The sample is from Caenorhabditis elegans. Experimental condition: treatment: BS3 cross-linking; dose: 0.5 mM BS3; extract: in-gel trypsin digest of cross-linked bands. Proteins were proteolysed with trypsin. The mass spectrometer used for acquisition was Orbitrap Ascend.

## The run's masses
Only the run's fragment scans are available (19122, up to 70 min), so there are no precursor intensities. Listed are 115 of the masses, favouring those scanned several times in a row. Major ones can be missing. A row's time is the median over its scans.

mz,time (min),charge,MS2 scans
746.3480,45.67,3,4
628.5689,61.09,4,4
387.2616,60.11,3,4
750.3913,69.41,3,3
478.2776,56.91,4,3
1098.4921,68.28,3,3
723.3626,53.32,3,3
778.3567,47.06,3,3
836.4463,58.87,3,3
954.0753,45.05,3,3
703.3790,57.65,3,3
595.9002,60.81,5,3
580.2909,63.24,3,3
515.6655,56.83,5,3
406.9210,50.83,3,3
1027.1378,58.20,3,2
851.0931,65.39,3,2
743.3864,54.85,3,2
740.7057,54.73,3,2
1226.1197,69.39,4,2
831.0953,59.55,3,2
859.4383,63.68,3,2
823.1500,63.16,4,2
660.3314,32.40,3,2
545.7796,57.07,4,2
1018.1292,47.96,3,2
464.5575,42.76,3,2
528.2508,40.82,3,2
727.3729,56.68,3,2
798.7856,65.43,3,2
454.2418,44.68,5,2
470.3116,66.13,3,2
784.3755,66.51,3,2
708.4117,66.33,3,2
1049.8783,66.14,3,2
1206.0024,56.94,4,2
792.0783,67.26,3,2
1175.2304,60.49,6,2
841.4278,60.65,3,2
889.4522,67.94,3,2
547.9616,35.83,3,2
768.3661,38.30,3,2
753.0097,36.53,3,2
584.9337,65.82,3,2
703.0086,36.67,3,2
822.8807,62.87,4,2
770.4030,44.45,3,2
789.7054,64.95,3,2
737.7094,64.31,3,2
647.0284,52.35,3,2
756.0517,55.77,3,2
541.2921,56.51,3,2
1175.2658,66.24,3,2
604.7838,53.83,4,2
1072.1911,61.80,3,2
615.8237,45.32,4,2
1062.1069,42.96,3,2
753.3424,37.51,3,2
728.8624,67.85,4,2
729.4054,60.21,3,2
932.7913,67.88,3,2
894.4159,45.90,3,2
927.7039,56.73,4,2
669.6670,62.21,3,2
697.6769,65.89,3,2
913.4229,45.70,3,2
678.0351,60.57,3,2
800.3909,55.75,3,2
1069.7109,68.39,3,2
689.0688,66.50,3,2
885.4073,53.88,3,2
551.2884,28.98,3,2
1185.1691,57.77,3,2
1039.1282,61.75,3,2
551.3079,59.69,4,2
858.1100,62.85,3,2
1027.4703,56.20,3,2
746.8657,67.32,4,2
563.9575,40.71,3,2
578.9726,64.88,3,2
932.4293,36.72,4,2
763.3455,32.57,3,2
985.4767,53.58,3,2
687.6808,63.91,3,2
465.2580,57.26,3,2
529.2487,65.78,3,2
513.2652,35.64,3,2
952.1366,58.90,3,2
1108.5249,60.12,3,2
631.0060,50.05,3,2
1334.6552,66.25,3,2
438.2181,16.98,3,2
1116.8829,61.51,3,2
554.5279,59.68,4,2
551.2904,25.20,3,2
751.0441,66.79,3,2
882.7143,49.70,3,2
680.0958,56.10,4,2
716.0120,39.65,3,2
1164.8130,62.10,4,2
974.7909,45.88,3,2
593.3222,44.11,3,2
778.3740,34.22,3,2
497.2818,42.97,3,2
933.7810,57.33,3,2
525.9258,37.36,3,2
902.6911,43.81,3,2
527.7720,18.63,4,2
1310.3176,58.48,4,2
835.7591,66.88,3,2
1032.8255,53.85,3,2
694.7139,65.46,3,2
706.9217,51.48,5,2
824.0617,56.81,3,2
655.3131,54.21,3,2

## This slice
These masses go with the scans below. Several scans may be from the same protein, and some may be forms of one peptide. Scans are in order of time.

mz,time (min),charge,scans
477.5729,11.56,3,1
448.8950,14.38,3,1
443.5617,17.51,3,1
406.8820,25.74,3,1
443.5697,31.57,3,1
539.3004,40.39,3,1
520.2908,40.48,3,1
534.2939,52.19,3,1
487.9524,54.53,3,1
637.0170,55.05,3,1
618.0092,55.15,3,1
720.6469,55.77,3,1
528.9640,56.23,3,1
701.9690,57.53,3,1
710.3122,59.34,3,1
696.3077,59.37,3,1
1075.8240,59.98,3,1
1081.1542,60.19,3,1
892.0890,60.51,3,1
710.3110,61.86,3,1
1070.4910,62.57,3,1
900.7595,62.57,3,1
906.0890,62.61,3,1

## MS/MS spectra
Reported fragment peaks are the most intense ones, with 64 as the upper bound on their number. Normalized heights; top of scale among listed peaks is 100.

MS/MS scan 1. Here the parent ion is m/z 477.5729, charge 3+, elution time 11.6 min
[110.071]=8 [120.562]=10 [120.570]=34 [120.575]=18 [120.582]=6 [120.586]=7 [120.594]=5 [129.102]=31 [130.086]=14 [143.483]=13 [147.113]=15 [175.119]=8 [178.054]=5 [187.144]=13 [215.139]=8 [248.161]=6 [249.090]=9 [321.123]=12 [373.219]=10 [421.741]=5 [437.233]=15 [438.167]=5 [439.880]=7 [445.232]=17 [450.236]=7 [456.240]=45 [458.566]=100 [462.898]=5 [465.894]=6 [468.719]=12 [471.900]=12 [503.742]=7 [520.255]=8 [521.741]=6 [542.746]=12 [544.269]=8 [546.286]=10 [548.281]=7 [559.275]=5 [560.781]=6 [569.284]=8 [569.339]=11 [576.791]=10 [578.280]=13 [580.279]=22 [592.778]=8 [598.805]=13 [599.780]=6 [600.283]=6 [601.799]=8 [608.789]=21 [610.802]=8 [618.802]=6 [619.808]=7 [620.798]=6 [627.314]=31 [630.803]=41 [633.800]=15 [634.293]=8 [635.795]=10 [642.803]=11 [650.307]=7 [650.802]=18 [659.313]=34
Fragment assignments: 147.11 [y1], 248.16 [y2], 544.27 [y8(2+)], 608.79 [y9(2+)], 659.31 [y10(2+)], 439.88 [y10(3+)], 215.14 [b2], 542.75 [b8(2+)], 642.80 [b10(2+)], 129.10 [y1-18], 130.09 [y1-17], 576.79 [y9-64(2+)], 599.78 [y9-18(2+)], 600.28 [y9-17(2+)], 627.31 [y10-64(2+)], 650.31 [y10-18(2+)], 650.80 [y10-17(2+)], 633.80 [b10-18(2+)], 634.29 [b10-17(2+)], 187.14 [a2], 456.24 [p-64(3+)], 471.90 [p-17(3+)], 110.07 [Imm-H]
Shortlist:
1) LTENRH[+57.0215]EM[+15.9949]VTK (prob. 50%)
2) LTENRHE[+57.0215]M[+15.9949]VTK (prob. 20%)
3) something unlisted (prob. 30%)
Protein: Condensin complex subunit capg-1 (capg-1, G5EFJ4), if the peptide is right

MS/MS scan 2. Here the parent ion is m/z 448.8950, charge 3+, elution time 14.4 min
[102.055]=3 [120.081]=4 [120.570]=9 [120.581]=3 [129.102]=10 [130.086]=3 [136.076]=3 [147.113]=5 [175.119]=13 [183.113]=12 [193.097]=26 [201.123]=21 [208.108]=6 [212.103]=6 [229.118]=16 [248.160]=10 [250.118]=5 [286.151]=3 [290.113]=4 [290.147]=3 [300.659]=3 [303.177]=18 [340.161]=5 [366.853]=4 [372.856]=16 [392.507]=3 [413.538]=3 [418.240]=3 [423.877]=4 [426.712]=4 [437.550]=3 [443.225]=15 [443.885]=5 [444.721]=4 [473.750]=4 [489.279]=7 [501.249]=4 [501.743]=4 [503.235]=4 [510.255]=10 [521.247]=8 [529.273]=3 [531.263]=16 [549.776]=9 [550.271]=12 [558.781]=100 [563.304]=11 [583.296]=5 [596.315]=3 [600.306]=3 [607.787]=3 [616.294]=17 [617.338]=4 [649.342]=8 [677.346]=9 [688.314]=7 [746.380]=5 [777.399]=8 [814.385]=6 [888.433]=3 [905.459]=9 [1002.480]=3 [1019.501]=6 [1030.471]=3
Fragment assignments: 175.12 [y1], 303.18 [y2], 521.25 [y3], 649.34 [y4], 777.40 [y5], 905.46 [y6], 1019.50 [y7], 510.26 [y7(2+)], 558.78 [y8(2+)], 372.86 [y8(3+)], 616.29 [y9(2+)], 229.12 [b2], 286.15 [y2-17], 503.24 [y3-18], 888.43 [y6-17], 444.72 [y6-17(2+)], 1002.48 [y7-17], 501.74 [y7-17(2+)], 607.79 [y9-17(2+)], 201.12 [a2], 212.10 [int. PN], 340.16 [int. PNQ], 596.32 [int. PNQQK], 814.39 [int. PNQQKW[+31.9898]]
Shortlist:
1) IDPNQQKW[+31.9898]QR (prob. 90%)
Protein: Condensin complex subunit capg-1 (capg-1, G5EFJ4)

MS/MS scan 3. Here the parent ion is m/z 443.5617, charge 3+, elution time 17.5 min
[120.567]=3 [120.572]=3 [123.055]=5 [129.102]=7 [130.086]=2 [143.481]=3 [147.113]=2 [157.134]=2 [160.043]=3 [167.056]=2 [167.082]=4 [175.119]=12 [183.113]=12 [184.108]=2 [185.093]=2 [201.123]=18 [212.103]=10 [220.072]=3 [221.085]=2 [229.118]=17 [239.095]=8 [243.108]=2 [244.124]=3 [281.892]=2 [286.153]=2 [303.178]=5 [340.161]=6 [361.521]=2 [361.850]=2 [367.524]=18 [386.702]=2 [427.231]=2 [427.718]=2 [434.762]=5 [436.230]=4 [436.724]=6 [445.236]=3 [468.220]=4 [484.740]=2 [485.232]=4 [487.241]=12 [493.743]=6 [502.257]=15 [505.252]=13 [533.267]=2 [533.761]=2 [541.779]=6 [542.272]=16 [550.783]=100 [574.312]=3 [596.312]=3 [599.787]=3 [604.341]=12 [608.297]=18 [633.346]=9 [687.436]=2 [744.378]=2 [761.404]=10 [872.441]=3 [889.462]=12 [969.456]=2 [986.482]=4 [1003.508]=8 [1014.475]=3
Relative to scan 2, the neutral mass is about 16.00 Da lighter. Shared peaks include scan 2's b2, y1 and y2. Moved by the same mass: that scan's y3 to 505.25, y4 to 633.35, y5 to 761.40, y6 to 889.46, y7 to 1003.51.
Fragment assignments: 175.12 [y1], 303.18 [y2], 505.25 [y3], 633.35 [y4], 761.40 [y5], 889.46 [y6], 445.24 [y6(2+)], 1003.51 [y7], 502.26 [y7(2+)], 550.78 [y8(2+)], 367.52 [y8(3+)], 608.30 [y9(2+)], 229.12 [b2], 286.15 [y2-17], 487.24 [y3-18], 744.38 [y5-17], 872.44 [y6-17], 436.72 [y6-17(2+)], 986.48 [y7-17], 493.74 [y7-17(2+)], 542.27 [y8-17(2+)], 599.79 [y9-17(2+)], 201.12 [a2], 184.11 [int. PN-28], 212.10 [int. PN], 243.11 [int. NQ], 340.16 [int. PNQ], 468.22 [int. PNQQ], 596.31 [int. PNQQK]
Shortlist:
1) IDPNQQKW[+15.9949]QR (prob. 90%)
Protein: Condensin complex subunit capg-1 (capg-1, G5EFJ4)

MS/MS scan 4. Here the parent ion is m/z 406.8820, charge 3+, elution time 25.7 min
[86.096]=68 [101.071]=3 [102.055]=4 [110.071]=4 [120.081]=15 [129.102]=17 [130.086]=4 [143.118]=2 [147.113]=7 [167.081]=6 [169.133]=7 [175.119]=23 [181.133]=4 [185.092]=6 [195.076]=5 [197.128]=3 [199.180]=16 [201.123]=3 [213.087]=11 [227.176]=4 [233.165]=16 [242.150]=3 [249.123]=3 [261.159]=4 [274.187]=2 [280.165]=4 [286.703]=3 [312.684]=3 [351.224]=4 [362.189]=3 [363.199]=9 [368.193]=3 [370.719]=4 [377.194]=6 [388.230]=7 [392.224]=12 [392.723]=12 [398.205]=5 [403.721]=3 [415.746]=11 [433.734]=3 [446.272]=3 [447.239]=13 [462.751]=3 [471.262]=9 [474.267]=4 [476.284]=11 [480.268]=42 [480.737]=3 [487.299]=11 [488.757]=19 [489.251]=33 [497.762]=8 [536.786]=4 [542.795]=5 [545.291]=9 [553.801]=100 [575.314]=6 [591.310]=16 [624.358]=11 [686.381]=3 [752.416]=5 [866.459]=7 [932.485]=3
Fragment assignments: 175.12 [y1], 363.20 [y3], 476.28 [y4], 591.31 [y5], 403.72 [y7(2+)], 447.24 [y8(2+)], 213.09 [b2], 195.08 [b2-18], 185.09 [a2], 86.10 [Imm-L/I], 102.06 [Imm-E]
Shortlist:
1) [+26.0157]-EGISSKDLSTR (prob. 70%)
2) something unlisted (prob. 30%)
Protein: Condensin complex subunit capg-1 (capg-1, G5EFJ4), if the peptide is right

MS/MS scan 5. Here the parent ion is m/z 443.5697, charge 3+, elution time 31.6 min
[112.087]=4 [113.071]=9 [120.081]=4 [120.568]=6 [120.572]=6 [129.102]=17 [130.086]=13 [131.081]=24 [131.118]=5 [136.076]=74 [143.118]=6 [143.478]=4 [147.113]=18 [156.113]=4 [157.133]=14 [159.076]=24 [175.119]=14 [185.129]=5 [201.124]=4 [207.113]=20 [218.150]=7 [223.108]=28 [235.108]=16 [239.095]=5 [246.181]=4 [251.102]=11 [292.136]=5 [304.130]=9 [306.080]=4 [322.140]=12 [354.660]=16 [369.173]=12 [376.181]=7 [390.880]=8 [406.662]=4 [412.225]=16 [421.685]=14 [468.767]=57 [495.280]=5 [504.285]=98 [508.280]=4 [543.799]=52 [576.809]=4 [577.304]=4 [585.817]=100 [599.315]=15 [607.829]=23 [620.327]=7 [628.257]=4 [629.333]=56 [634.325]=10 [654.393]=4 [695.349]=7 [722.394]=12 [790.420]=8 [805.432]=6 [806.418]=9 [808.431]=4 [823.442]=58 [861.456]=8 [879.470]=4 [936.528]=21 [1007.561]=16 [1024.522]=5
Fragment assignments: 147.11 [y1], 218.15 [y2], 722.39 [y6], 823.44 [y7], 412.23 [y7(2+)], 936.53 [y8], 468.77 [y8(2+)], 1007.56 [y9], 504.29 [y9(2+)], 585.82 [y10(2+)], 390.88 [y10(3+)], 629.33 [y11(2+)], 159.08 [b2], 322.14 [b3], 1024.52 [b9], 129.10 [y1-18], 130.09 [y1-17], 201.12 [y2-17], 805.43 [y7-18], 806.42 [y7-17], 495.28 [y9-18(2+)], 576.81 [y10-18(2+)], 577.30 [y10-17(2+)], 620.33 [y11-18(2+)], 304.13 [b3-18], 131.08 [a2], 157.13 [int. AI-28], 185.13 [int. AI], 207.11 [int. YA-28], 223.11 [int. SY-28], 235.11 [int. YA], 251.10 [int. SY], 112.09 [Imm-R-17], 120.08 [Imm-F], 136.08 [Imm-Y]
Shortlist:
1) ASYAITNRFSAK (prob. 99%)
Protein: Condensin complex subunit capg-1 (capg-1, G5EFJ4)

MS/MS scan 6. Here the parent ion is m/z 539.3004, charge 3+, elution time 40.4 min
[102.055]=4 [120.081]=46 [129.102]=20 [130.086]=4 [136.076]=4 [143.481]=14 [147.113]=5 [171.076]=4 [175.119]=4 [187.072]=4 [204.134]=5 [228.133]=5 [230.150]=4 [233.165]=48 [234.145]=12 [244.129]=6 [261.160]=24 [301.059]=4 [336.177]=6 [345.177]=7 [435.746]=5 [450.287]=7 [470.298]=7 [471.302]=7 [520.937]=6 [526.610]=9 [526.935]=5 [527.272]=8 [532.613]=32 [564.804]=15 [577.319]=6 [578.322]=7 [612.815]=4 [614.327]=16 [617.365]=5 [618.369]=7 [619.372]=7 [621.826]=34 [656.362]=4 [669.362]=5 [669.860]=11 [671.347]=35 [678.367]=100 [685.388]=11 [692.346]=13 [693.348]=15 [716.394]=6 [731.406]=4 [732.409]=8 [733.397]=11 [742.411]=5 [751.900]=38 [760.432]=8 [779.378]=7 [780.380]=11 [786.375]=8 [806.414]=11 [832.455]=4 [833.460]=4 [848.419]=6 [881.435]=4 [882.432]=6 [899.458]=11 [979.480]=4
Fragment assignments: 147.11 [y1], 614.33 [y5], 786.38 [y6], 899.46 [y7], 564.80 [y9(2+)], 621.83 [y10(2+)], 678.37 [y11(2+)], 751.90 [y12(2+)], 261.16 [b2], 129.10 [y1-18], 130.09 [y1-17], 882.43 [y7-17], 612.82 [y10-18(2+)], 669.36 [y11-18(2+)], 669.86 [y11-17(2+)], 233.17 [a2], 228.13 [int. LN], 230.15 [int. TK], 120.08 [Imm-F]
Shortlist:
1) LFLNTKID[+57.0215]PNQQK (prob. 40%)
2) something unlisted (prob. 60%)
Protein: Condensin complex subunit capg-1 (capg-1, G5EFJ4), if the peptide is right

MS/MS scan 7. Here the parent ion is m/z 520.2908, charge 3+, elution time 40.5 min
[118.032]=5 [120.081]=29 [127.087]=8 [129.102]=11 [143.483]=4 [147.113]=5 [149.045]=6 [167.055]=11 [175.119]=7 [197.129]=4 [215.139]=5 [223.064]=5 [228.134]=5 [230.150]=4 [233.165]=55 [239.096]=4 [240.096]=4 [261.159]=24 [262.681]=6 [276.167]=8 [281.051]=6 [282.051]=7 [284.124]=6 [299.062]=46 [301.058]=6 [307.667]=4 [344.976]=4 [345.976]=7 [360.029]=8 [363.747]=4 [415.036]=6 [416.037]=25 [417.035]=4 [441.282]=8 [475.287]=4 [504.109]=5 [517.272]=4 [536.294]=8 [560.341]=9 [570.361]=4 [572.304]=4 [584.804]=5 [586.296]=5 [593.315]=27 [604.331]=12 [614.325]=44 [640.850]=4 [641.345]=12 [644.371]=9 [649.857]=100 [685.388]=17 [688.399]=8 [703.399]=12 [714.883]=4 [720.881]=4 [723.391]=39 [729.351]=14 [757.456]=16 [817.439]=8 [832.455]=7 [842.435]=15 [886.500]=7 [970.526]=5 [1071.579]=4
Fragment assignments: 147.11 [y1], 517.27 [y4], 614.33 [y5], 307.67 [y5(2+)], 729.35 [y6], 842.44 [y7], 970.53 [y8], 1071.58 [y9], 536.29 [y9(2+)], 593.32 [y10(2+)], 649.86 [y11(2+)], 723.39 [y12(2+)], 261.16 [b2], 129.10 [y1-18], 584.80 [y10-17(2+)], 640.85 [y11-18(2+)], 641.35 [y11-17(2+)], 714.88 [y12-17(2+)], 572.30 [b5-17], 233.17 [a2], 228.13 [int. LN], 230.15 [int. TK], 120.08 [Imm-F]
Shortlist:
1) LFLNTKIDPNQQK (prob. 99%)
Protein: Condensin complex subunit capg-1 (capg-1, G5EFJ4)

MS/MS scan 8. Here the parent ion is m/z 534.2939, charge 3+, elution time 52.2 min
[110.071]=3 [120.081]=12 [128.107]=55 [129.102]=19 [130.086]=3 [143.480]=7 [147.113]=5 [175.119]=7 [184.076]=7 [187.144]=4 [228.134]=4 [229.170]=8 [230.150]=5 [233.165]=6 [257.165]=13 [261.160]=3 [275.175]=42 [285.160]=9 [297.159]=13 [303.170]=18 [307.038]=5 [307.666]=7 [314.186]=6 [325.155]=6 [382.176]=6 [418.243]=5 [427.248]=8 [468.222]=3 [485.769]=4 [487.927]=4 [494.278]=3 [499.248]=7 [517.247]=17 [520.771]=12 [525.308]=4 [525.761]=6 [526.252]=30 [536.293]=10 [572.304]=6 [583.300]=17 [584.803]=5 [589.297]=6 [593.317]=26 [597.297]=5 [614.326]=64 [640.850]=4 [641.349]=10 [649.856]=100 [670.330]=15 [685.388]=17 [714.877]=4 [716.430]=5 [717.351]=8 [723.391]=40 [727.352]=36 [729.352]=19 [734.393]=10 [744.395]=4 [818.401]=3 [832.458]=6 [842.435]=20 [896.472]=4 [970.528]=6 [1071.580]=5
Against scan 7, this peptide measures about 42.01 Da heavier. Shared peaks include that scan's y6, y7, y8, y9, y9(2+), y10(2+), y11(2+) and y12(2+). Moved by the same mass: scan 7's b2 to 303.17.
Fragment assignments: 147.11 [y1], 614.33 [y5], 307.67 [y5(2+)], 729.35 [y6], 842.44 [y7], 970.53 [y8], 485.77 [y8(2+)], 1071.58 [y9], 536.29 [y9(2+)], 593.32 [y10(2+)], 649.86 [y11(2+)], 723.39 [y12(2+)], 303.17 [b2], 494.28 [b8(2+)], 129.10 [y1-18], 130.09 [y1-17], 597.30 [y5-17], 584.80 [y10-17(2+)], 640.85 [y11-18(2+)], 641.35 [y11-17(2+)], 714.88 [y12-17(2+)], 285.16 [b2-18], 128.11 [a1], 228.13 [int. LN], 230.15 [int. TK], 233.17 [int. FL-28], 261.16 [int. FL], 468.22 [int. PNQQ], 120.08 [Imm-F]
Shortlist:
1) [+42.0106]-LFLNTKIDPNQQK (prob. 75%)
2) something unlisted (prob. 25%)
Protein: Condensin complex subunit capg-1 (capg-1, G5EFJ4), if the peptide is right

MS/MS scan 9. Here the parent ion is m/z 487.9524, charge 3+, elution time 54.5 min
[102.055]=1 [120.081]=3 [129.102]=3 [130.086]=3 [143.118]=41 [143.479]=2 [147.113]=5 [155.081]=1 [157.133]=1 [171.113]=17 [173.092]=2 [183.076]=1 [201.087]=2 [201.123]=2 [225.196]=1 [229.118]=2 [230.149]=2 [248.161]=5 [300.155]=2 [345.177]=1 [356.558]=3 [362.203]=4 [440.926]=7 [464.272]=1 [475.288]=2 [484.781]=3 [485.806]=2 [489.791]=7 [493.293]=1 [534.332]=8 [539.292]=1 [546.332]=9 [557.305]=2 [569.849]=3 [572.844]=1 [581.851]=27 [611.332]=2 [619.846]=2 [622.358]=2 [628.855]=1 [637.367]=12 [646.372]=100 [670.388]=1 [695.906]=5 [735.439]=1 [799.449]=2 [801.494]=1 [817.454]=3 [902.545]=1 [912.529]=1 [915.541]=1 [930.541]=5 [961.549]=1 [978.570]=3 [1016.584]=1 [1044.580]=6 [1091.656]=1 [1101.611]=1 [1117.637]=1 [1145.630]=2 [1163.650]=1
Fragment assignments: 147.11 [y1], 248.16 [y2], 362.20 [y3], 475.29 [y4], 622.36 [y5], 735.44 [y6], 978.57 [y8], 489.79 [y8(2+)], 1091.66 [y9], 546.33 [y9(2+)], 581.85 [y10(2+)], 646.37 [y11(2+)], 695.91 [y12(2+)], 464.27 [y12(3+)], 171.11 [b2], 300.16 [b3], 129.10 [y1-18], 130.09 [y1-17], 230.15 [y2-18], 345.18 [y3-17], 173.09 [y3-17(2+)], 961.55 [y8-17], 572.84 [y10-18(2+)], 637.37 [y11-18(2+)], 143.12 [a2], 183.08 [int. EA-18], 201.09 [int. EA], 201.12 [int. IS], 229.12 [int. VE], 102.06 [Imm-E], 120.08 [Imm-F]
Shortlist:
1) AVEAISRLFLNTK (prob. 99%)
Protein: Condensin complex subunit capg-1 (capg-1, G5EFJ4)

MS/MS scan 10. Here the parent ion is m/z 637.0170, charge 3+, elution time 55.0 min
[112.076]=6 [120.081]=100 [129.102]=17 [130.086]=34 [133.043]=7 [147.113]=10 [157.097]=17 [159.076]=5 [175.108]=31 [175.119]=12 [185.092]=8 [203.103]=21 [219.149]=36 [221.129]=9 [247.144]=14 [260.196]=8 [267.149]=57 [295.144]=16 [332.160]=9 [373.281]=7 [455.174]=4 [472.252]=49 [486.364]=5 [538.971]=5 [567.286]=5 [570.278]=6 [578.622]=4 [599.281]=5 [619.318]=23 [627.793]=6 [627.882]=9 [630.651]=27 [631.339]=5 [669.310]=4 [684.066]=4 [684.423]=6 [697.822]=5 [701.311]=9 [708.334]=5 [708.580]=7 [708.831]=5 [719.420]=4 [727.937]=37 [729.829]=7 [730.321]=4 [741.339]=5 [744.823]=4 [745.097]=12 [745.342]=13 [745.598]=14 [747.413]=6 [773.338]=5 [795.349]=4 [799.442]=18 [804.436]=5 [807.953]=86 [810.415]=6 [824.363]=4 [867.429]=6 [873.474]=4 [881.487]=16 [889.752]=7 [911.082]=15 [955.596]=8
Fragment assignments: 147.11 [y1], 260.20 [y2], 373.28 [y3], 486.36 [y4], 955.60 [y8], 627.88 [y10(2+)], 684.42 [y11(2+)], 727.94 [y12(2+)], 807.95 [y13(2+)], 538.97 [y13(3+)], 881.49 [y14(2+)], 295.14 [b2], 455.17 [b3], 129.10 [y1-18], 130.09 [y1-17], 719.42 [y12-17(2+)], 799.44 [y13-17(2+)], 267.15 [a2], 631.34 [p-17(3+)], 120.08 [Imm-F], 133.04 [Imm-C(cam)]
Shortlist:
1) FFC[+57.0215]SINK[+57.0215]NNQLLLIK (prob. 75%)
2) something unlisted (prob. 25%)
Protein: Condensin complex subunit capg-1 (capg-1, G5EFJ4), if the peptide is right

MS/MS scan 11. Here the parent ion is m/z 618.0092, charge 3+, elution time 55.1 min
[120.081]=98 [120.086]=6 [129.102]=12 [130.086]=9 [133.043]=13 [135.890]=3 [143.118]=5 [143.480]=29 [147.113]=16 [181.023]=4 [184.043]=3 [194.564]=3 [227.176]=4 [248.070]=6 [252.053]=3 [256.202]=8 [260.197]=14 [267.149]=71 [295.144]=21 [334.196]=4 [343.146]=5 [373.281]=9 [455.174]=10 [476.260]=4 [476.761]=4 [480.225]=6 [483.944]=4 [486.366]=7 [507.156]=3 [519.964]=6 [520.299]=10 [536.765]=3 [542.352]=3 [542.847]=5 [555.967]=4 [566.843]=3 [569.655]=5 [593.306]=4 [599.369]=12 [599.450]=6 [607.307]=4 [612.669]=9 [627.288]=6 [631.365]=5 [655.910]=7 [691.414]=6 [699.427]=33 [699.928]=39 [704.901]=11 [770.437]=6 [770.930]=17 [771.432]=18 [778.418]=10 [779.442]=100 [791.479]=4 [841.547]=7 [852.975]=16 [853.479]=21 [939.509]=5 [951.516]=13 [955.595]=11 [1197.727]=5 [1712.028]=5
Fragment assignments: 147.11 [y1], 260.20 [y2], 373.28 [y3], 486.37 [y4], 599.45 [y5], 841.55 [y7], 955.60 [y8], 542.35 [y9(2+)], 1197.73 [y10], 599.37 [y10(2+)], 655.91 [y11(2+)], 699.43 [y12(2+)], 779.44 [y13(2+)], 519.96 [y13(3+)], 852.98 [y14(2+)], 295.14 [b2], 455.17 [b3], 627.29 [b10(2+)], 129.10 [y1-18], 130.09 [y1-17], 770.44 [y13-18(2+)], 770.93 [y13-17(2+)], 267.15 [a2], 227.18 [int. LL], 248.07 [int. C[+57.0215]S], 120.08 [Imm-F], 133.04 [Imm-C(cam)], 520.30 [y13(3+) iso1], 699.93 [y12(2+) iso1], 771.43 [y13-17(2+) iso1], 853.48 [y14(2+) iso1]
Shortlist:
1) FFC[+57.0215]SINKNNQLLLIK (prob. 99%)
Protein: Condensin complex subunit capg-1 (capg-1, G5EFJ4)

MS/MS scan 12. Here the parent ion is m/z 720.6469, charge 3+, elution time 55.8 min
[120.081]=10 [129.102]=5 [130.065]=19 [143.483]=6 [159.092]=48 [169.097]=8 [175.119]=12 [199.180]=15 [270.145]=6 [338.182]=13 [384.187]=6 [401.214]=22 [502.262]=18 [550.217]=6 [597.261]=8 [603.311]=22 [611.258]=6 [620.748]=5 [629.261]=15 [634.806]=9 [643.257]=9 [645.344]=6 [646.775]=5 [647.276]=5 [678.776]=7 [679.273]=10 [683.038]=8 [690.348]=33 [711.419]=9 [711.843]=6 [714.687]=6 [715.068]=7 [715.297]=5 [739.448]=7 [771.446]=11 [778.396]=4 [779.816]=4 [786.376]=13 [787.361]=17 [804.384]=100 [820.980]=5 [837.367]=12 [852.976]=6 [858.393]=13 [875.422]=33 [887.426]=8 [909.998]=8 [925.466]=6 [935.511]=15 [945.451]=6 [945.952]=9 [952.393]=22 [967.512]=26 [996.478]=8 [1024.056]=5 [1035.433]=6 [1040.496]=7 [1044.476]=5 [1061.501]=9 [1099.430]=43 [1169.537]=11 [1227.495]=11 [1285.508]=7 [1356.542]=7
Fragment assignments: 175.12 [y1], 401.21 [y3], 502.26 [y4], 603.31 [y5], 690.35 [y6], 804.38 [y7], 875.42 [y8], 1061.50 [y9], 837.37 [b6], 952.39 [b7], 1099.43 [b8], 550.22 [b8(2+)], 1285.51 [b9], 643.26 [b9(2+)], 1356.54 [b10], 678.78 [b10(2+)], 384.19 [y3-17], 786.38 [y7-18], 787.36 [y7-17], 858.39 [y8-17], 1044.48 [y9-17], 1035.43 [b8-64], 120.08 [Imm-F], 159.09 [Imm-W], 679.27 [b10(2+) iso1]
Shortlist:
1) SFH[+57.0215]NFFDM[+15.9949]WANSTTPER (prob. 55%)
2) [+57.0215]-SFHNFFDM[+15.9949]WANSTTPER (prob. 10%)
3) something unlisted (prob. 35%)
Protein: Condensin complex subunit capg-1 (capg-1, G5EFJ4), if the peptide is right

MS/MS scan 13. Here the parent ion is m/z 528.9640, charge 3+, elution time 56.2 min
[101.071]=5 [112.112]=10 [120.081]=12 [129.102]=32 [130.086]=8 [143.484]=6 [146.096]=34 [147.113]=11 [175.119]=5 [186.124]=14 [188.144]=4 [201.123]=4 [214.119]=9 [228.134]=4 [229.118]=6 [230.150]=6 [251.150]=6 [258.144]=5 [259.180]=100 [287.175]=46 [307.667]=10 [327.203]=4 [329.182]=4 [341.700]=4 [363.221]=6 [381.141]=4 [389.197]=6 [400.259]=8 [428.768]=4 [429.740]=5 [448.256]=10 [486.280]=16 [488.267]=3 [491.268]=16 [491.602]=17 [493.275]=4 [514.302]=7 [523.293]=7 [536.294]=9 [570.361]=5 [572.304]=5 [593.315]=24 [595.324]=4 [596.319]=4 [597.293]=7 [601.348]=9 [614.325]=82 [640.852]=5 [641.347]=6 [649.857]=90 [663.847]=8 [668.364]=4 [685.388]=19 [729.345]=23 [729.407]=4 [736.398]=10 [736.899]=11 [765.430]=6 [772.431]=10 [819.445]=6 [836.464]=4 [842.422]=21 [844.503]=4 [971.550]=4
Fragment assignments: 147.11 [y1], 614.33 [y5], 307.67 [y5(2+)], 729.35 [y6], 536.29 [y9(2+)], 593.32 [y10(2+)], 649.86 [y11(2+)], 287.18 [b2], 400.26 [b3], 514.30 [b4], 428.77 [b7(2+)], 971.55 [b8], 486.28 [b8(2+)], 129.10 [y1-18], 130.09 [y1-17], 258.14 [y2-17], 597.29 [y5-17], 640.85 [y11-18(2+)], 641.35 [y11-17(2+)], 363.22 [b6-18(2+)], 112.11 [a1], 259.18 [a2], 201.12 [int. ID-28], 228.13 [int. LN], 229.12 [int. ID], 230.15 [int. TK], 329.18 [int. LNT], 101.07 [Imm-Q], 120.08 [Imm-F]
Shortlist:
1) [+26.0157]-LFLNTKIDPNQQK (prob. 40%)
2) something unlisted (prob. 60%)
Protein: Condensin complex subunit capg-1 (capg-1, G5EFJ4), if the peptide is right

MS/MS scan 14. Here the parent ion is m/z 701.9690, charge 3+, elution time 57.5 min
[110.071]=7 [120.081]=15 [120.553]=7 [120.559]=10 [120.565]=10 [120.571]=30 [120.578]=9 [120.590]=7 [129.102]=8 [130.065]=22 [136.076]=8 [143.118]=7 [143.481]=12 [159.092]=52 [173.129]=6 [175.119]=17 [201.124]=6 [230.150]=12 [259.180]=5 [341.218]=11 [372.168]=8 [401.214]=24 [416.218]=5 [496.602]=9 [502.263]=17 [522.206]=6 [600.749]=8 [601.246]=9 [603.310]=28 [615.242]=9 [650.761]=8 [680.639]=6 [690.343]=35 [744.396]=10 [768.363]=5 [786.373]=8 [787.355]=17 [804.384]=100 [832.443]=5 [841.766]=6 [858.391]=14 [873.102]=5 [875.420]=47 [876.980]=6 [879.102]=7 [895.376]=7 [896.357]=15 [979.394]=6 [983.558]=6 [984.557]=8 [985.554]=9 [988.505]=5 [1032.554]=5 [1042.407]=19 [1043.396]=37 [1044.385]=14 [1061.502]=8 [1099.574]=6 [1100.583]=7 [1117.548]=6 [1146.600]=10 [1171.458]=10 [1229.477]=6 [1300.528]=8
Fragment assignments: 175.12 [y1], 401.21 [y3], 502.26 [y4], 603.31 [y5], 690.34 [y6], 804.38 [y7], 875.42 [y8], 1061.50 [y9], 372.17 [b3], 896.36 [b7], 1043.40 [b8], 522.21 [b8(2+)], 1229.48 [b9], 615.24 [b9(2+)], 1300.53 [b10], 650.76 [b10(2+)], 786.37 [y7-18], 787.36 [y7-17], 858.39 [y8-17], 979.39 [b8-64], 680.64 [p-64(3+)], 110.07 [Imm-H], 120.08 [Imm-F], 159.09 [Imm-W]
Shortlist:
1) SFHN[+0.9840]FFDM[+15.9949]WANSTTPER (prob. 95%)
Protein: Condensin complex subunit capg-1 (capg-1, G5EFJ4)

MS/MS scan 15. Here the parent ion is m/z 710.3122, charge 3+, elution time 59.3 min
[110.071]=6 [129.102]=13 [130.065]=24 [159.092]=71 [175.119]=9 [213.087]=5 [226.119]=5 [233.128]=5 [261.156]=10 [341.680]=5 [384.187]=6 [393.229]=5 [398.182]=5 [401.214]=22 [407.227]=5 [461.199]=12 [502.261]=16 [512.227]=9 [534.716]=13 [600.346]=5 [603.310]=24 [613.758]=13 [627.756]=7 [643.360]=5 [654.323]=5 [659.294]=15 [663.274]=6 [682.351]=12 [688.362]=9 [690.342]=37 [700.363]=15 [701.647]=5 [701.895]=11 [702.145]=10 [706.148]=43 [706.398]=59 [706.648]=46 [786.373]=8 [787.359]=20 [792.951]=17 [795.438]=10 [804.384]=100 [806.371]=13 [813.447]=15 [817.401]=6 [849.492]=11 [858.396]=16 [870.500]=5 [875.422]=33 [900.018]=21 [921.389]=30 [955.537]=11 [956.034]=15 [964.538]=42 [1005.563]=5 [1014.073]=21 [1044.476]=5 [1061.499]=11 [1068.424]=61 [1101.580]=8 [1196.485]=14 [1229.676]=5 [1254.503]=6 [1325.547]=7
Fragment assignments: 175.12 [y1], 401.21 [y3], 502.26 [y4], 603.31 [y5], 690.34 [y6], 804.38 [y7], 875.42 [y8], 1061.50 [y9], 398.18 [b3], 512.23 [b4], 659.29 [b5], 921.39 [b7], 461.20 [b7(2+)], 1068.42 [b8], 534.72 [b8(2+)], 1254.50 [b9], 627.76 [b9(2+)], 1325.55 [b10], 663.27 [b10(2+)], 384.19 [y3-17], 786.37 [y7-18], 787.36 [y7-17], 858.40 [y8-17], 1044.48 [y9-17], 233.13 [a2], 110.07 [Imm-H], 159.09 [Imm-W]
Shortlist:
1) [+26.0157]-SFHNFFDM[+15.9949]WANSTTPER (prob. 40%)
2) something unlisted (prob. 60%)
Protein: Condensin complex subunit capg-1 (capg-1, G5EFJ4), if the peptide is right

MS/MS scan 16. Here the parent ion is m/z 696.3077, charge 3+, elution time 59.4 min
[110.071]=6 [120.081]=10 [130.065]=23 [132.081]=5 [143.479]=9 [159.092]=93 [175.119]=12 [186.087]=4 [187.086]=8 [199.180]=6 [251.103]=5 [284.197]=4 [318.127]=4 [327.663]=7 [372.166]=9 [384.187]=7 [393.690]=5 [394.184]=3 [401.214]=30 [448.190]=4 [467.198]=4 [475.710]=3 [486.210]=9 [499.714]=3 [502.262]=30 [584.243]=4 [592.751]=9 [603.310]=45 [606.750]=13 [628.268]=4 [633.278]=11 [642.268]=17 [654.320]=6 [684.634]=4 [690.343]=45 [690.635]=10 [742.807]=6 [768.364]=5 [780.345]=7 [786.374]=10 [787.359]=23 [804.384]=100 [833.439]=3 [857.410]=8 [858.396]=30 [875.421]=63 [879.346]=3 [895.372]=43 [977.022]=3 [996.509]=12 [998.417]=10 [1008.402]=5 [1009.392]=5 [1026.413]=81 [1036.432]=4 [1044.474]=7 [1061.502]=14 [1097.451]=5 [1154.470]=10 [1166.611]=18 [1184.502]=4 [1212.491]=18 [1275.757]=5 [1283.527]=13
Relative to scan 14, the neutral mass is about 16.98 Da lighter. Recurring here: that scan's y1, y3, y4, y5, y6, y7, y8 and y9. Shifted by that mass, divided by the ion's charge: scan 14's b8 to 1026.41, b9 to 1212.49, b9(2+) to 606.75, b10 to 1283.53, b10(2+) to 642.27.
Fragment assignments: 175.12 [y1], 401.21 [y3], 502.26 [y4], 603.31 [y5], 690.34 [y6], 804.38 [y7], 875.42 [y8], 1061.50 [y9], 372.17 [b3], 486.21 [b4], 633.28 [b5], 780.35 [b6], 895.37 [b7], 448.19 [b7(2+)], 1026.41 [b8], 1212.49 [b9], 606.75 [b9(2+)], 1283.53 [b10], 642.27 [b10(2+)], 742.81 [b12(2+)], 384.19 [y3-17], 786.37 [y7-18], 787.36 [y7-17], 393.69 [y7-18(2+)], 394.18 [y7-17(2+)], 857.41 [y8-18], 858.40 [y8-17], 1044.47 [y9-17], 1008.40 [b8-18], 1009.39 [b8-17], 998.42 [a8], 1184.50 [a9], 690.64 [p-17(3+)], 186.09 [int. AN], 318.13 [int. MW], 110.07 [Imm-H], 120.08 [Imm-F], 159.09 [Imm-W]
Shortlist:
1) SFHNFFDMWANSTTPER (prob. 99%)
Protein: Condensin complex subunit capg-1 (capg-1, G5EFJ4)

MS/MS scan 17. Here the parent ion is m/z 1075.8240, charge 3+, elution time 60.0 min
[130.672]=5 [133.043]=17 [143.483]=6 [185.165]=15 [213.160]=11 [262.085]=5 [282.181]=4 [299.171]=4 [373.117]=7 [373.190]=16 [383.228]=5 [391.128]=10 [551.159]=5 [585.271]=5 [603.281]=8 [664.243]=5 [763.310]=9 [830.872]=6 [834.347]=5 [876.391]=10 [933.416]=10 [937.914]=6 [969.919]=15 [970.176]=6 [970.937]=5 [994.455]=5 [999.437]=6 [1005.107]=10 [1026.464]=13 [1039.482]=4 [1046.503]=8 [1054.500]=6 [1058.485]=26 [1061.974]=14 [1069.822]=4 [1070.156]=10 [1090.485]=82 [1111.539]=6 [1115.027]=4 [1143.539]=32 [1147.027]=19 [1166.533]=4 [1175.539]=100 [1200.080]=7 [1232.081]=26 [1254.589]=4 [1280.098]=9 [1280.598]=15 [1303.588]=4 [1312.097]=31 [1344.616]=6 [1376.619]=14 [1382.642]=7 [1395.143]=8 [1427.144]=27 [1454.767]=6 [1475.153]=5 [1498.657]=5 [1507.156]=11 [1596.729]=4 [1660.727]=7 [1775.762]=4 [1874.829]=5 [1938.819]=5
Fragment assignments: 1054.50 [y8], 1254.59 [y10], 1382.64 [y11], 1660.73 [y13], 830.87 [y13(2+)], 1775.76 [y14], 1938.82 [y15], 969.92 [y15(2+)], 1026.46 [y16(2+)], 1061.97 [y17(2+)], 1090.49 [y18(2+)], 1147.03 [y19(2+)], 1175.54 [y20(2+)], 1232.08 [y21(2+)], 1312.10 [y22(2+)], 1376.62 [y23(2+)], 1427.14 [y24(2+)], 1507.16 [y25(2+)], 1005.11 [y25(3+)], 213.16 [b2], 373.19 [b3], 603.28 [b5], 763.31 [b6], 876.39 [b7], 933.42 [b8], 1046.50 [b9], 1596.73 [y13-64], 1874.83 [y15-64], 937.91 [y15-64(2+)], 994.46 [y16-64(2+)], 1058.49 [y18-64(2+)], 1115.03 [y19-64(2+)], 1143.54 [y20-64(2+)], 1200.08 [y21-64(2+)], 1280.10 [y22-64(2+)], 1303.59 [y22-17(2+)], 1344.62 [y23-64(2+)], 1395.14 [y24-64(2+)], 1475.15 [y25-64(2+)], 1498.66 [y25-17(2+)], 585.27 [b5-18], 185.17 [a2], 1069.82 [p-18(3+)], 1070.16 [p-17(3+)], 262.09 [int. C[+57.0215]T], 299.17 [int. GIGA], 373.12 [int. C[+57.0215]TE-18], 391.13 [int. C[+57.0215]TE], 551.16 [int. C[+57.0215]TEC[+57.0215]], 133.04 [Imm-C(cam)], 1280.60 [y22-64(2+) iso1]
Shortlist:
1) VLC[+57.0215]TEC[+57.0215]IGIGAIYDYDQAENTLREM[+15.9949]M[+15.9949]K (prob. 99%)
Protein: Condensin complex subunit capg-1 (capg-1, G5EFJ4)

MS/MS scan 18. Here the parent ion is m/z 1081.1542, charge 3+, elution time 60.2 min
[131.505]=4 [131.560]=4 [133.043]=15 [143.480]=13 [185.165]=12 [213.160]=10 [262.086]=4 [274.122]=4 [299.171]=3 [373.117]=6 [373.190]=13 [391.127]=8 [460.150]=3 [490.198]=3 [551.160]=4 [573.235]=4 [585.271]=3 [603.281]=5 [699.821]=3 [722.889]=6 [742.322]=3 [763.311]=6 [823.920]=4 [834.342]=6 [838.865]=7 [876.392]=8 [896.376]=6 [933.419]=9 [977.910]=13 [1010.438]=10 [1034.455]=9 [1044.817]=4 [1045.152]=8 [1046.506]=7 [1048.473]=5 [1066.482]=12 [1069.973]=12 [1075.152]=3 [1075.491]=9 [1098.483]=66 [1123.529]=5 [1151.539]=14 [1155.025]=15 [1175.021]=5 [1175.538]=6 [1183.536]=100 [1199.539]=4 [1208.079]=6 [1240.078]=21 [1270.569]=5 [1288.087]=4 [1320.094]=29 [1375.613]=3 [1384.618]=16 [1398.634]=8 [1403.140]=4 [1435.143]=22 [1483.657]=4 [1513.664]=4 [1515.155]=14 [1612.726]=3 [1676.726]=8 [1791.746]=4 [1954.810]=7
Relative to scan 17, the neutral mass is about 15.99 Da heavier. Shared peaks include scan 17's b2, b3, b5, b6, b7, b8 and b9. Moved by the same mass, divided by the ion's charge: that scan's y10 to 1270.57, y11 to 1398.63, y13 to 1676.73, y13(2+) to 838.87, y14 to 1791.75.
Fragment assignments: 742.32 [y5], 1199.54 [y9], 1270.57 [y10], 1398.63 [y11], 699.82 [y11(2+)], 1513.66 [y12], 1676.73 [y13], 838.87 [y13(2+)], 1791.75 [y14], 896.38 [y14(2+)], 1954.81 [y15], 977.91 [y15(2+)], 1034.46 [y16(2+)], 1069.97 [y17(2+)], 1098.48 [y18(2+)], 1155.03 [y19(2+)], 1183.54 [y20(2+)], 1240.08 [y21(2+)], 1320.09 [y22(2+)], 1384.62 [y23(2+)], 1435.14 [y24(2+)], 1515.16 [y25(2+)], 1010.44 [y25(3+)], 213.16 [b2], 373.19 [b3], 603.28 [b5], 763.31 [b6], 876.39 [b7], 933.42 [b8], 1046.51 [b9], 1612.73 [y13-64], 1066.48 [y18-64(2+)], 1151.54 [y20-64(2+)], 1175.02 [y20-17(2+)], 1208.08 [y21-64(2+)], 1288.09 [y22-64(2+)], 1375.61 [y23-18(2+)], 1403.14 [y24-64(2+)], 585.27 [b5-18], 185.17 [a2], 1075.15 [p-18(3+)], 262.09 [int. C[+57.0215]T], 274.12 [int. LC[+57.0215]], 299.17 [int. GIGA], 373.12 [int. C[+57.0215]TE-18], 391.13 [int. C[+57.0215]TE], 551.16 [int. C[+57.0215]TEC[+57.0215]], 133.04 [Imm-C(cam)], 1075.49 [p-18(3+) iso1]
Shortlist:
1) VLC[+57.0215]TEC[+57.0215]IGIGAIYDYDQAENTLREM[+15.9949]M[+31.9898]K (prob. 85%)
2) something unlisted (prob. 15%)
Protein: Condensin complex subunit capg-1 (capg-1, G5EFJ4)

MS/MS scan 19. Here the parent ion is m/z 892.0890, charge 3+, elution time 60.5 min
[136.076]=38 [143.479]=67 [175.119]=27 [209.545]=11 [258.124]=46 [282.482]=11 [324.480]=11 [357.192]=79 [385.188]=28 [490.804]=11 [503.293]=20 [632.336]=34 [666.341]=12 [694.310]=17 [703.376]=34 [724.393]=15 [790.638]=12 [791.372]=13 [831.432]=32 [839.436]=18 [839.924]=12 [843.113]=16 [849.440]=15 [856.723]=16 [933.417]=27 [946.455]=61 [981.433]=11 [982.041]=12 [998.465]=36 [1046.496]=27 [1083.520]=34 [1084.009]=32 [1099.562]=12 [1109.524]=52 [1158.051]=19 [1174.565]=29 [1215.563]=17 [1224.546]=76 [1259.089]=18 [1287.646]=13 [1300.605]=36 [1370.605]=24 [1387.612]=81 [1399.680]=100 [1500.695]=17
Relative to scan 17, this peptide measures about 551.20 Da lighter. Shared peaks include scan 17's b8 and b9. Shifted by that mass: scan 17's y8 to 503.29 (y4 here), y10 to 703.38 (y6 here), y11 to 831.43 (y7 here), y13 to 1109.52 (y9 here), y14 to 1224.55 (y10 here).
Fragment assignments: 175.12 [y1], 503.29 [y4], 632.34 [y5], 703.38 [y6], 831.43 [y7], 946.46 [y8], 1109.52 [y9], 1224.55 [y10], 1387.61 [y11], 694.31 [y11(2+)], 1500.70 [y12], 933.42 [b8], 1046.50 [b9], 1174.57 [b11], 1287.65 [b12], 136.08 [Imm-Y]
Shortlist:
1) VLC[+57.0215]TEC[+57.0215]IGIGAIYDYDQAENTLR (prob. 99%)
Protein: Condensin complex subunit capg-1 (capg-1, G5EFJ4)

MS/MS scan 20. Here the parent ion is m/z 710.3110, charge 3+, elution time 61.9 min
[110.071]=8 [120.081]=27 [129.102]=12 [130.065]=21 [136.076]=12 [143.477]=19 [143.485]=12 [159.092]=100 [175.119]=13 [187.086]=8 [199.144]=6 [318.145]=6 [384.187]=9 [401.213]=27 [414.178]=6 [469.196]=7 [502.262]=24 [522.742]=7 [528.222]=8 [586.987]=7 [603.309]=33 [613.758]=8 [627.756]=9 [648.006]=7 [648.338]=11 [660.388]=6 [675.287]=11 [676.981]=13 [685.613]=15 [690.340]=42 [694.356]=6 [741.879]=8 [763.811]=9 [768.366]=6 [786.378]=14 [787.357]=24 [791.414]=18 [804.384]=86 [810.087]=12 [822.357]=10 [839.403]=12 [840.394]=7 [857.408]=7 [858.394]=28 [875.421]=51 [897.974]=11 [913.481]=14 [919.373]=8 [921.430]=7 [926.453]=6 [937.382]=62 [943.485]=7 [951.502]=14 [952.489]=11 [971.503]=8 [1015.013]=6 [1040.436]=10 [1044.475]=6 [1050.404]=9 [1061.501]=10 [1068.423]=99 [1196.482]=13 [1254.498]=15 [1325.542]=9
Fragment assignments: 175.12 [y1], 401.21 [y3], 502.26 [y4], 603.31 [y5], 690.34 [y6], 804.38 [y7], 875.42 [y8], 1061.50 [y9], 414.18 [b3], 528.22 [b4], 675.29 [b5], 822.36 [b6], 937.38 [b7], 469.20 [b7(2+)], 1068.42 [b8], 1254.50 [b9], 627.76 [b9(2+)], 1325.54 [b10], 763.81 [b12(2+)], 384.19 [y3-17], 786.38 [y7-18], 787.36 [y7-17], 857.41 [y8-18], 1044.48 [y9-17], 522.74 [y9-17(2+)], 919.37 [b7-18], 1050.40 [b8-18], 110.07 [Imm-H], 120.08 [Imm-F], 159.09 [Imm-W]
Shortlist:
1) [+42.0106]-SFHNFFDMWANSTTPER (prob. 25%)
2) something unlisted (prob. 75%)
Protein: Condensin complex subunit capg-1 (capg-1, G5EFJ4), if the peptide is right

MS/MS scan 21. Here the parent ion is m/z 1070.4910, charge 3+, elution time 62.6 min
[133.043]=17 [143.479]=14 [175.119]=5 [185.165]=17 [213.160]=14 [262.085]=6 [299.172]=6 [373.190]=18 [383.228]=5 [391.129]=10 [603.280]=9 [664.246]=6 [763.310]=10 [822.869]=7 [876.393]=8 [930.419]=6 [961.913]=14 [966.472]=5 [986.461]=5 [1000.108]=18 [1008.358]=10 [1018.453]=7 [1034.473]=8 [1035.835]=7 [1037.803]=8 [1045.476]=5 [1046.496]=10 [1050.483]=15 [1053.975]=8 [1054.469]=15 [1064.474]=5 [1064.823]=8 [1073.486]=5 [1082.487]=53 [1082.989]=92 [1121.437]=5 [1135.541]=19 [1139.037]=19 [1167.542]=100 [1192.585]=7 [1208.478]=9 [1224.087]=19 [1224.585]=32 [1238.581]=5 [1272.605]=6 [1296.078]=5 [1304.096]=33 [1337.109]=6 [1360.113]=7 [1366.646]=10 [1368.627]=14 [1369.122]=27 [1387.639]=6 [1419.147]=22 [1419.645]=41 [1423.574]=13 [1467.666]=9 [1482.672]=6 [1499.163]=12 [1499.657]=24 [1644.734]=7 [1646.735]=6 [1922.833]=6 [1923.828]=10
Compared with scan 17, the neutral mass is about 16.00 Da lighter. The peaks in common include that scan's b2, b3, b5, b6, b7 and b9. Shifted by that mass, divided by the ion's charge: that scan's y10 to 1238.58, y11 to 1366.65, y13 to 1644.73, y13(2+) to 822.87, y15 to 1922.83.
Fragment assignments: 1167.54 [y9], 1238.58 [y10], 1366.65 [y11], 1644.73 [y13], 822.87 [y13(2+)], 1922.83 [y15], 961.91 [y15(2+)], 1018.45 [y16(2+)], 1053.98 [y17(2+)], 1082.49 [y18(2+)], 1139.04 [y19(2+)], 1224.09 [y21(2+)], 1304.10 [y22(2+)], 1368.63 [y23(2+)], 1419.15 [y24(2+)], 1499.16 [y25(2+)], 213.16 [b2], 373.19 [b3], 603.28 [b5], 763.31 [b6], 876.39 [b7], 1046.50 [b9], 986.46 [y16-64(2+)], 1045.48 [y17-17(2+)], 1050.48 [y18-64(2+)], 1073.49 [y18-18(2+)], 1360.11 [y23-17(2+)], 185.17 [a2], 1064.47 [p-18(3+)], 1064.82 [p-17(3+)], 262.09 [int. C[+57.0215]T], 299.17 [int. GIGA], 391.13 [int. C[+57.0215]TE], 133.04 [Imm-C(cam)], 1054.47 [y17(2+) iso1], 1082.99 [y18(2+) iso1], 1224.59 [y21(2+) iso1], 1369.12 [y23(2+) iso1], 1419.65 [y24(2+) iso1], 1499.66 [y25(2+) iso1], 1923.83 [y15 iso1]
Shortlist:
1) VLC[+57.0215]TEC[+57.0215]IGIGAIYDYDQAENTLREM[+15.9949]MK (prob. 50%)
2) VLC[+57.0215]TEC[+57.0215]IGIGAIYDYDQAENTLREMM[+15.9949]K (prob. 45%)
Protein: Condensin complex subunit capg-1 (capg-1, G5EFJ4)

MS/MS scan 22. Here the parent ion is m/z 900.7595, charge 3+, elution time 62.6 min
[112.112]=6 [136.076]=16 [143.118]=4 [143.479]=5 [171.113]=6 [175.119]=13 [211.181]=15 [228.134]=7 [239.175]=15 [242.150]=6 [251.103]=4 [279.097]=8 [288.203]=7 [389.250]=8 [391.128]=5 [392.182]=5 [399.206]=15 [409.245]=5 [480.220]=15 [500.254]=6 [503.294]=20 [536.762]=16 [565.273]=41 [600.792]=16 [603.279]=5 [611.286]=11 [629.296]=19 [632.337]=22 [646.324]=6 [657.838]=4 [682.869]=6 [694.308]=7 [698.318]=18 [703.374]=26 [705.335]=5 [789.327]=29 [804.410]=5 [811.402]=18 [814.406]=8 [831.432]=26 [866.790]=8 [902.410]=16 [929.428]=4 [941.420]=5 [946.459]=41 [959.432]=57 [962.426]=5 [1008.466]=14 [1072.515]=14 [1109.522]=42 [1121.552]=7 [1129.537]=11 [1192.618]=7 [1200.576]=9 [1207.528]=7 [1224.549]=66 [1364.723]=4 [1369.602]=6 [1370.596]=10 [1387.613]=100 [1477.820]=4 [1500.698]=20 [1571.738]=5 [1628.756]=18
Against scan 19, this peptide measures about 26.01 Da heavier. The peaks in common include that scan's y6, y7, y8, y9, y10, y11, y11(2+) and y12. Shifted by that mass: scan 19's b8 to 959.43, b9 to 1072.52, b11 to 1200.58.
Fragment assignments: 175.12 [y1], 288.20 [y2], 389.25 [y3], 503.29 [y4], 632.34 [y5], 703.37 [y6], 831.43 [y7], 946.46 [y8], 1109.52 [y9], 1224.55 [y10], 1387.61 [y11], 694.31 [y11(2+)], 1500.70 [y12], 1571.74 [y13], 1628.76 [y14], 239.18 [b2], 399.21 [b3], 500.25 [b4], 629.30 [b5], 789.33 [b6], 902.41 [b7], 959.43 [b8], 1072.52 [b9], 1129.54 [b10], 1200.58 [b11], 814.41 [y7-17], 929.43 [y8-17], 1207.53 [y10-17], 1369.60 [y11-18], 1370.60 [y11-17], 611.29 [b5-18], 941.42 [b8-18], 211.18 [a2], 143.12 [int. IG-28], 171.11 [int. IG], 228.13 [int. GIG], 242.15 [int. IGA], 251.10 [int. YD-28], 279.10 [int. YD], 391.13 [int. C[+57.0215]TE], 392.18 [int. IYD], 136.08 [Imm-Y]
Shortlist:
1) [+26.0157]-VLC[+57.0215]TEC[+57.0215]IGIGAIYDYDQAENTLR (prob. 65%)
2) something unlisted (prob. 35%)
Protein: Condensin complex subunit capg-1 (capg-1, G5EFJ4), if the peptide is right

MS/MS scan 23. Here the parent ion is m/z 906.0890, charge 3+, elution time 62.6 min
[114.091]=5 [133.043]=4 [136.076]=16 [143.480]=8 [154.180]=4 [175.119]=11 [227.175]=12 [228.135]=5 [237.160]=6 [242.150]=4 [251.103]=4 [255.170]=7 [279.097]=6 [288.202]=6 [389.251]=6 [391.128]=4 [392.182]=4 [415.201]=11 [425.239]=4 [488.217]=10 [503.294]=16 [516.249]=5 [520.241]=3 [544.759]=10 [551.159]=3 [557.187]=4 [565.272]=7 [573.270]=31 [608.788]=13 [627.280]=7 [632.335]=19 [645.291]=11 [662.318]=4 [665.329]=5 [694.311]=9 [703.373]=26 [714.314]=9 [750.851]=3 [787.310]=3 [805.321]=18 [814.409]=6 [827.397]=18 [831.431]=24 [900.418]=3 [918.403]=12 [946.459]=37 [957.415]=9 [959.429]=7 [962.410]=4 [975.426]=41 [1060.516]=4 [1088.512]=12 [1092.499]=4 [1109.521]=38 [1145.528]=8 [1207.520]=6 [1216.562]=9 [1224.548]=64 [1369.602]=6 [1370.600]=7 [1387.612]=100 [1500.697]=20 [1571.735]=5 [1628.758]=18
Compared with scan 19, this peptide measures about 42.00 Da heavier. The peaks in common include that scan's y6, y7, y8, y9, y10, y11, y11(2+) and y12. Shifted by that mass: scan 19's b8 to 975.43, b9 to 1088.51, b11 to 1216.56.
Fragment assignments: 175.12 [y1], 288.20 [y2], 389.25 [y3], 503.29 [y4], 632.34 [y5], 703.37 [y6], 831.43 [y7], 946.46 [y8], 1109.52 [y9], 1224.55 [y10], 1387.61 [y11], 694.31 [y11(2+)], 1500.70 [y12], 750.85 [y12(2+)], 1571.74 [y13], 1628.76 [y14], 255.17 [b2], 415.20 [b3], 516.25 [b4], 645.29 [b5], 805.32 [b6], 918.40 [b7], 975.43 [b8], 1088.51 [b9], 1145.53 [b10], 1216.56 [b11], 814.41 [y7-17], 1092.50 [y9-17], 1207.52 [y10-17], 1369.60 [y11-18], 237.16 [b2-18], 627.28 [b5-18], 787.31 [b6-18], 957.42 [b8-18], 114.09 [a1], 227.18 [a2], 1060.52 [a9], 900.42 [p-17(3+)], 228.14 [int. GIG], 242.15 [int. IGA], 251.10 [int. YD-28], 279.10 [int. YD], 391.13 [int. C[+57.0215]TE], 392.18 [int. IYD], 551.16 [int. C[+57.0215]TEC[+57.0215]], 557.19 [int. YDYD], 133.04 [Imm-C(cam)], 136.08 [Imm-Y], 1370.60 [y11-18 iso1]
Shortlist:
1) [+42.0106]-VLC[+57.0215]TEC[+57.0215]IGIGAIYDYDQAENTLR (prob. 60%)
2) something unlisted (prob. 40%)
Protein: Condensin complex subunit capg-1 (capg-1, G5EFJ4), if the peptide is right

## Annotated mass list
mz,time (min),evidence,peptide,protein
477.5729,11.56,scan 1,LTENRH[+57.0215]EM[+15.9949]VTK (uncertain),"capg-1, if the peptide is right"
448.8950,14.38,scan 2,IDPNQQKW[+31.9898]QR,capg-1
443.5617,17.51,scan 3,IDPNQQKW[+15.9949]QR,capg-1
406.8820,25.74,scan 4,[+26.0157]-EGISSKDLSTR (uncertain),"capg-1, if the peptide is right"
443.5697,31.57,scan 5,ASYAITNRFSAK,capg-1
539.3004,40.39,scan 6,LFLNTKID[+57.0215]PNQQK (only a guess),"capg-1, if the peptide is right"
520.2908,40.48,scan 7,LFLNTKIDPNQQK,capg-1
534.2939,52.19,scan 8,[+42.0106]-LFLNTKIDPNQQK (uncertain),"capg-1, if the peptide is right"
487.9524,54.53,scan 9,AVEAISRLFLNTK,capg-1
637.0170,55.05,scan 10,FFC[+57.0215]SINK[+57.0215]NNQLLLIK (uncertain),"capg-1, if the peptide is right"
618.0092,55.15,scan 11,FFC[+57.0215]SINKNNQLLLIK,capg-1
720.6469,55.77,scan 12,SFH[+57.0215]NFFDM[+15.9949]WANSTTPER (uncertain),"capg-1, if the peptide is right"
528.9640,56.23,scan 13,[+26.0157]-LFLNTKIDPNQQK (only a guess),"capg-1, if the peptide is right"
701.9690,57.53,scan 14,SFHN[+0.9840]FFDM[+15.9949]WANSTTPER,capg-1
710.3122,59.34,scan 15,[+26.0157]-SFHNFFDM[+15.9949]WANSTTPER (only a guess),"capg-1, if the peptide is right"
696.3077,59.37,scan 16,SFHNFFDMWANSTTPER,capg-1
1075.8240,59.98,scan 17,VLC[+57.0215]TEC[+57.0215]IGIGAIYDYDQAENTLREM[+15.9949]M[+15.9949]K,capg-1
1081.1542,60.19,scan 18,VLC[+57.0215]TEC[+57.0215]IGIGAIYDYDQAENTLREM[+15.9949]M[+31.9898]K,capg-1
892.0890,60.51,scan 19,VLC[+57.0215]TEC[+57.0215]IGIGAIYDYDQAENTLR,capg-1
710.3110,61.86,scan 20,[+42.0106]-SFHNFFDMWANSTTPER (only a guess),"capg-1, if the peptide is right"
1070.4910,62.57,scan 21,VLC[+57.0215]TEC[+57.0215]IGIGAIYDYDQAENTLREM[+15.9949]MK (site uncertain),capg-1
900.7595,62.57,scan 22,[+26.0157]-VLC[+57.0215]TEC[+57.0215]IGIGAIYDYDQAENTLR (uncertain),"capg-1, if the peptide is right"
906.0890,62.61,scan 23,[+42.0106]-VLC[+57.0215]TEC[+57.0215]IGIGAIYDYDQAENTLR (uncertain),"capg-1, if the peptide is right"

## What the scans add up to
- Scans 2, 3, 5, 7, 9, 11, 14, 16, 17, 18, 19 and 21: 8 peptides of Condensin complex subunit capg-1 (capg-1, G5EFJ4). These scans cover residues 735-761, 825-847, 856-867 and 878-909 of its 1153 residues. Scans 1, 4, 6, 8, 10, 12, 13, 15, 20, 22 and 23 may belong here too.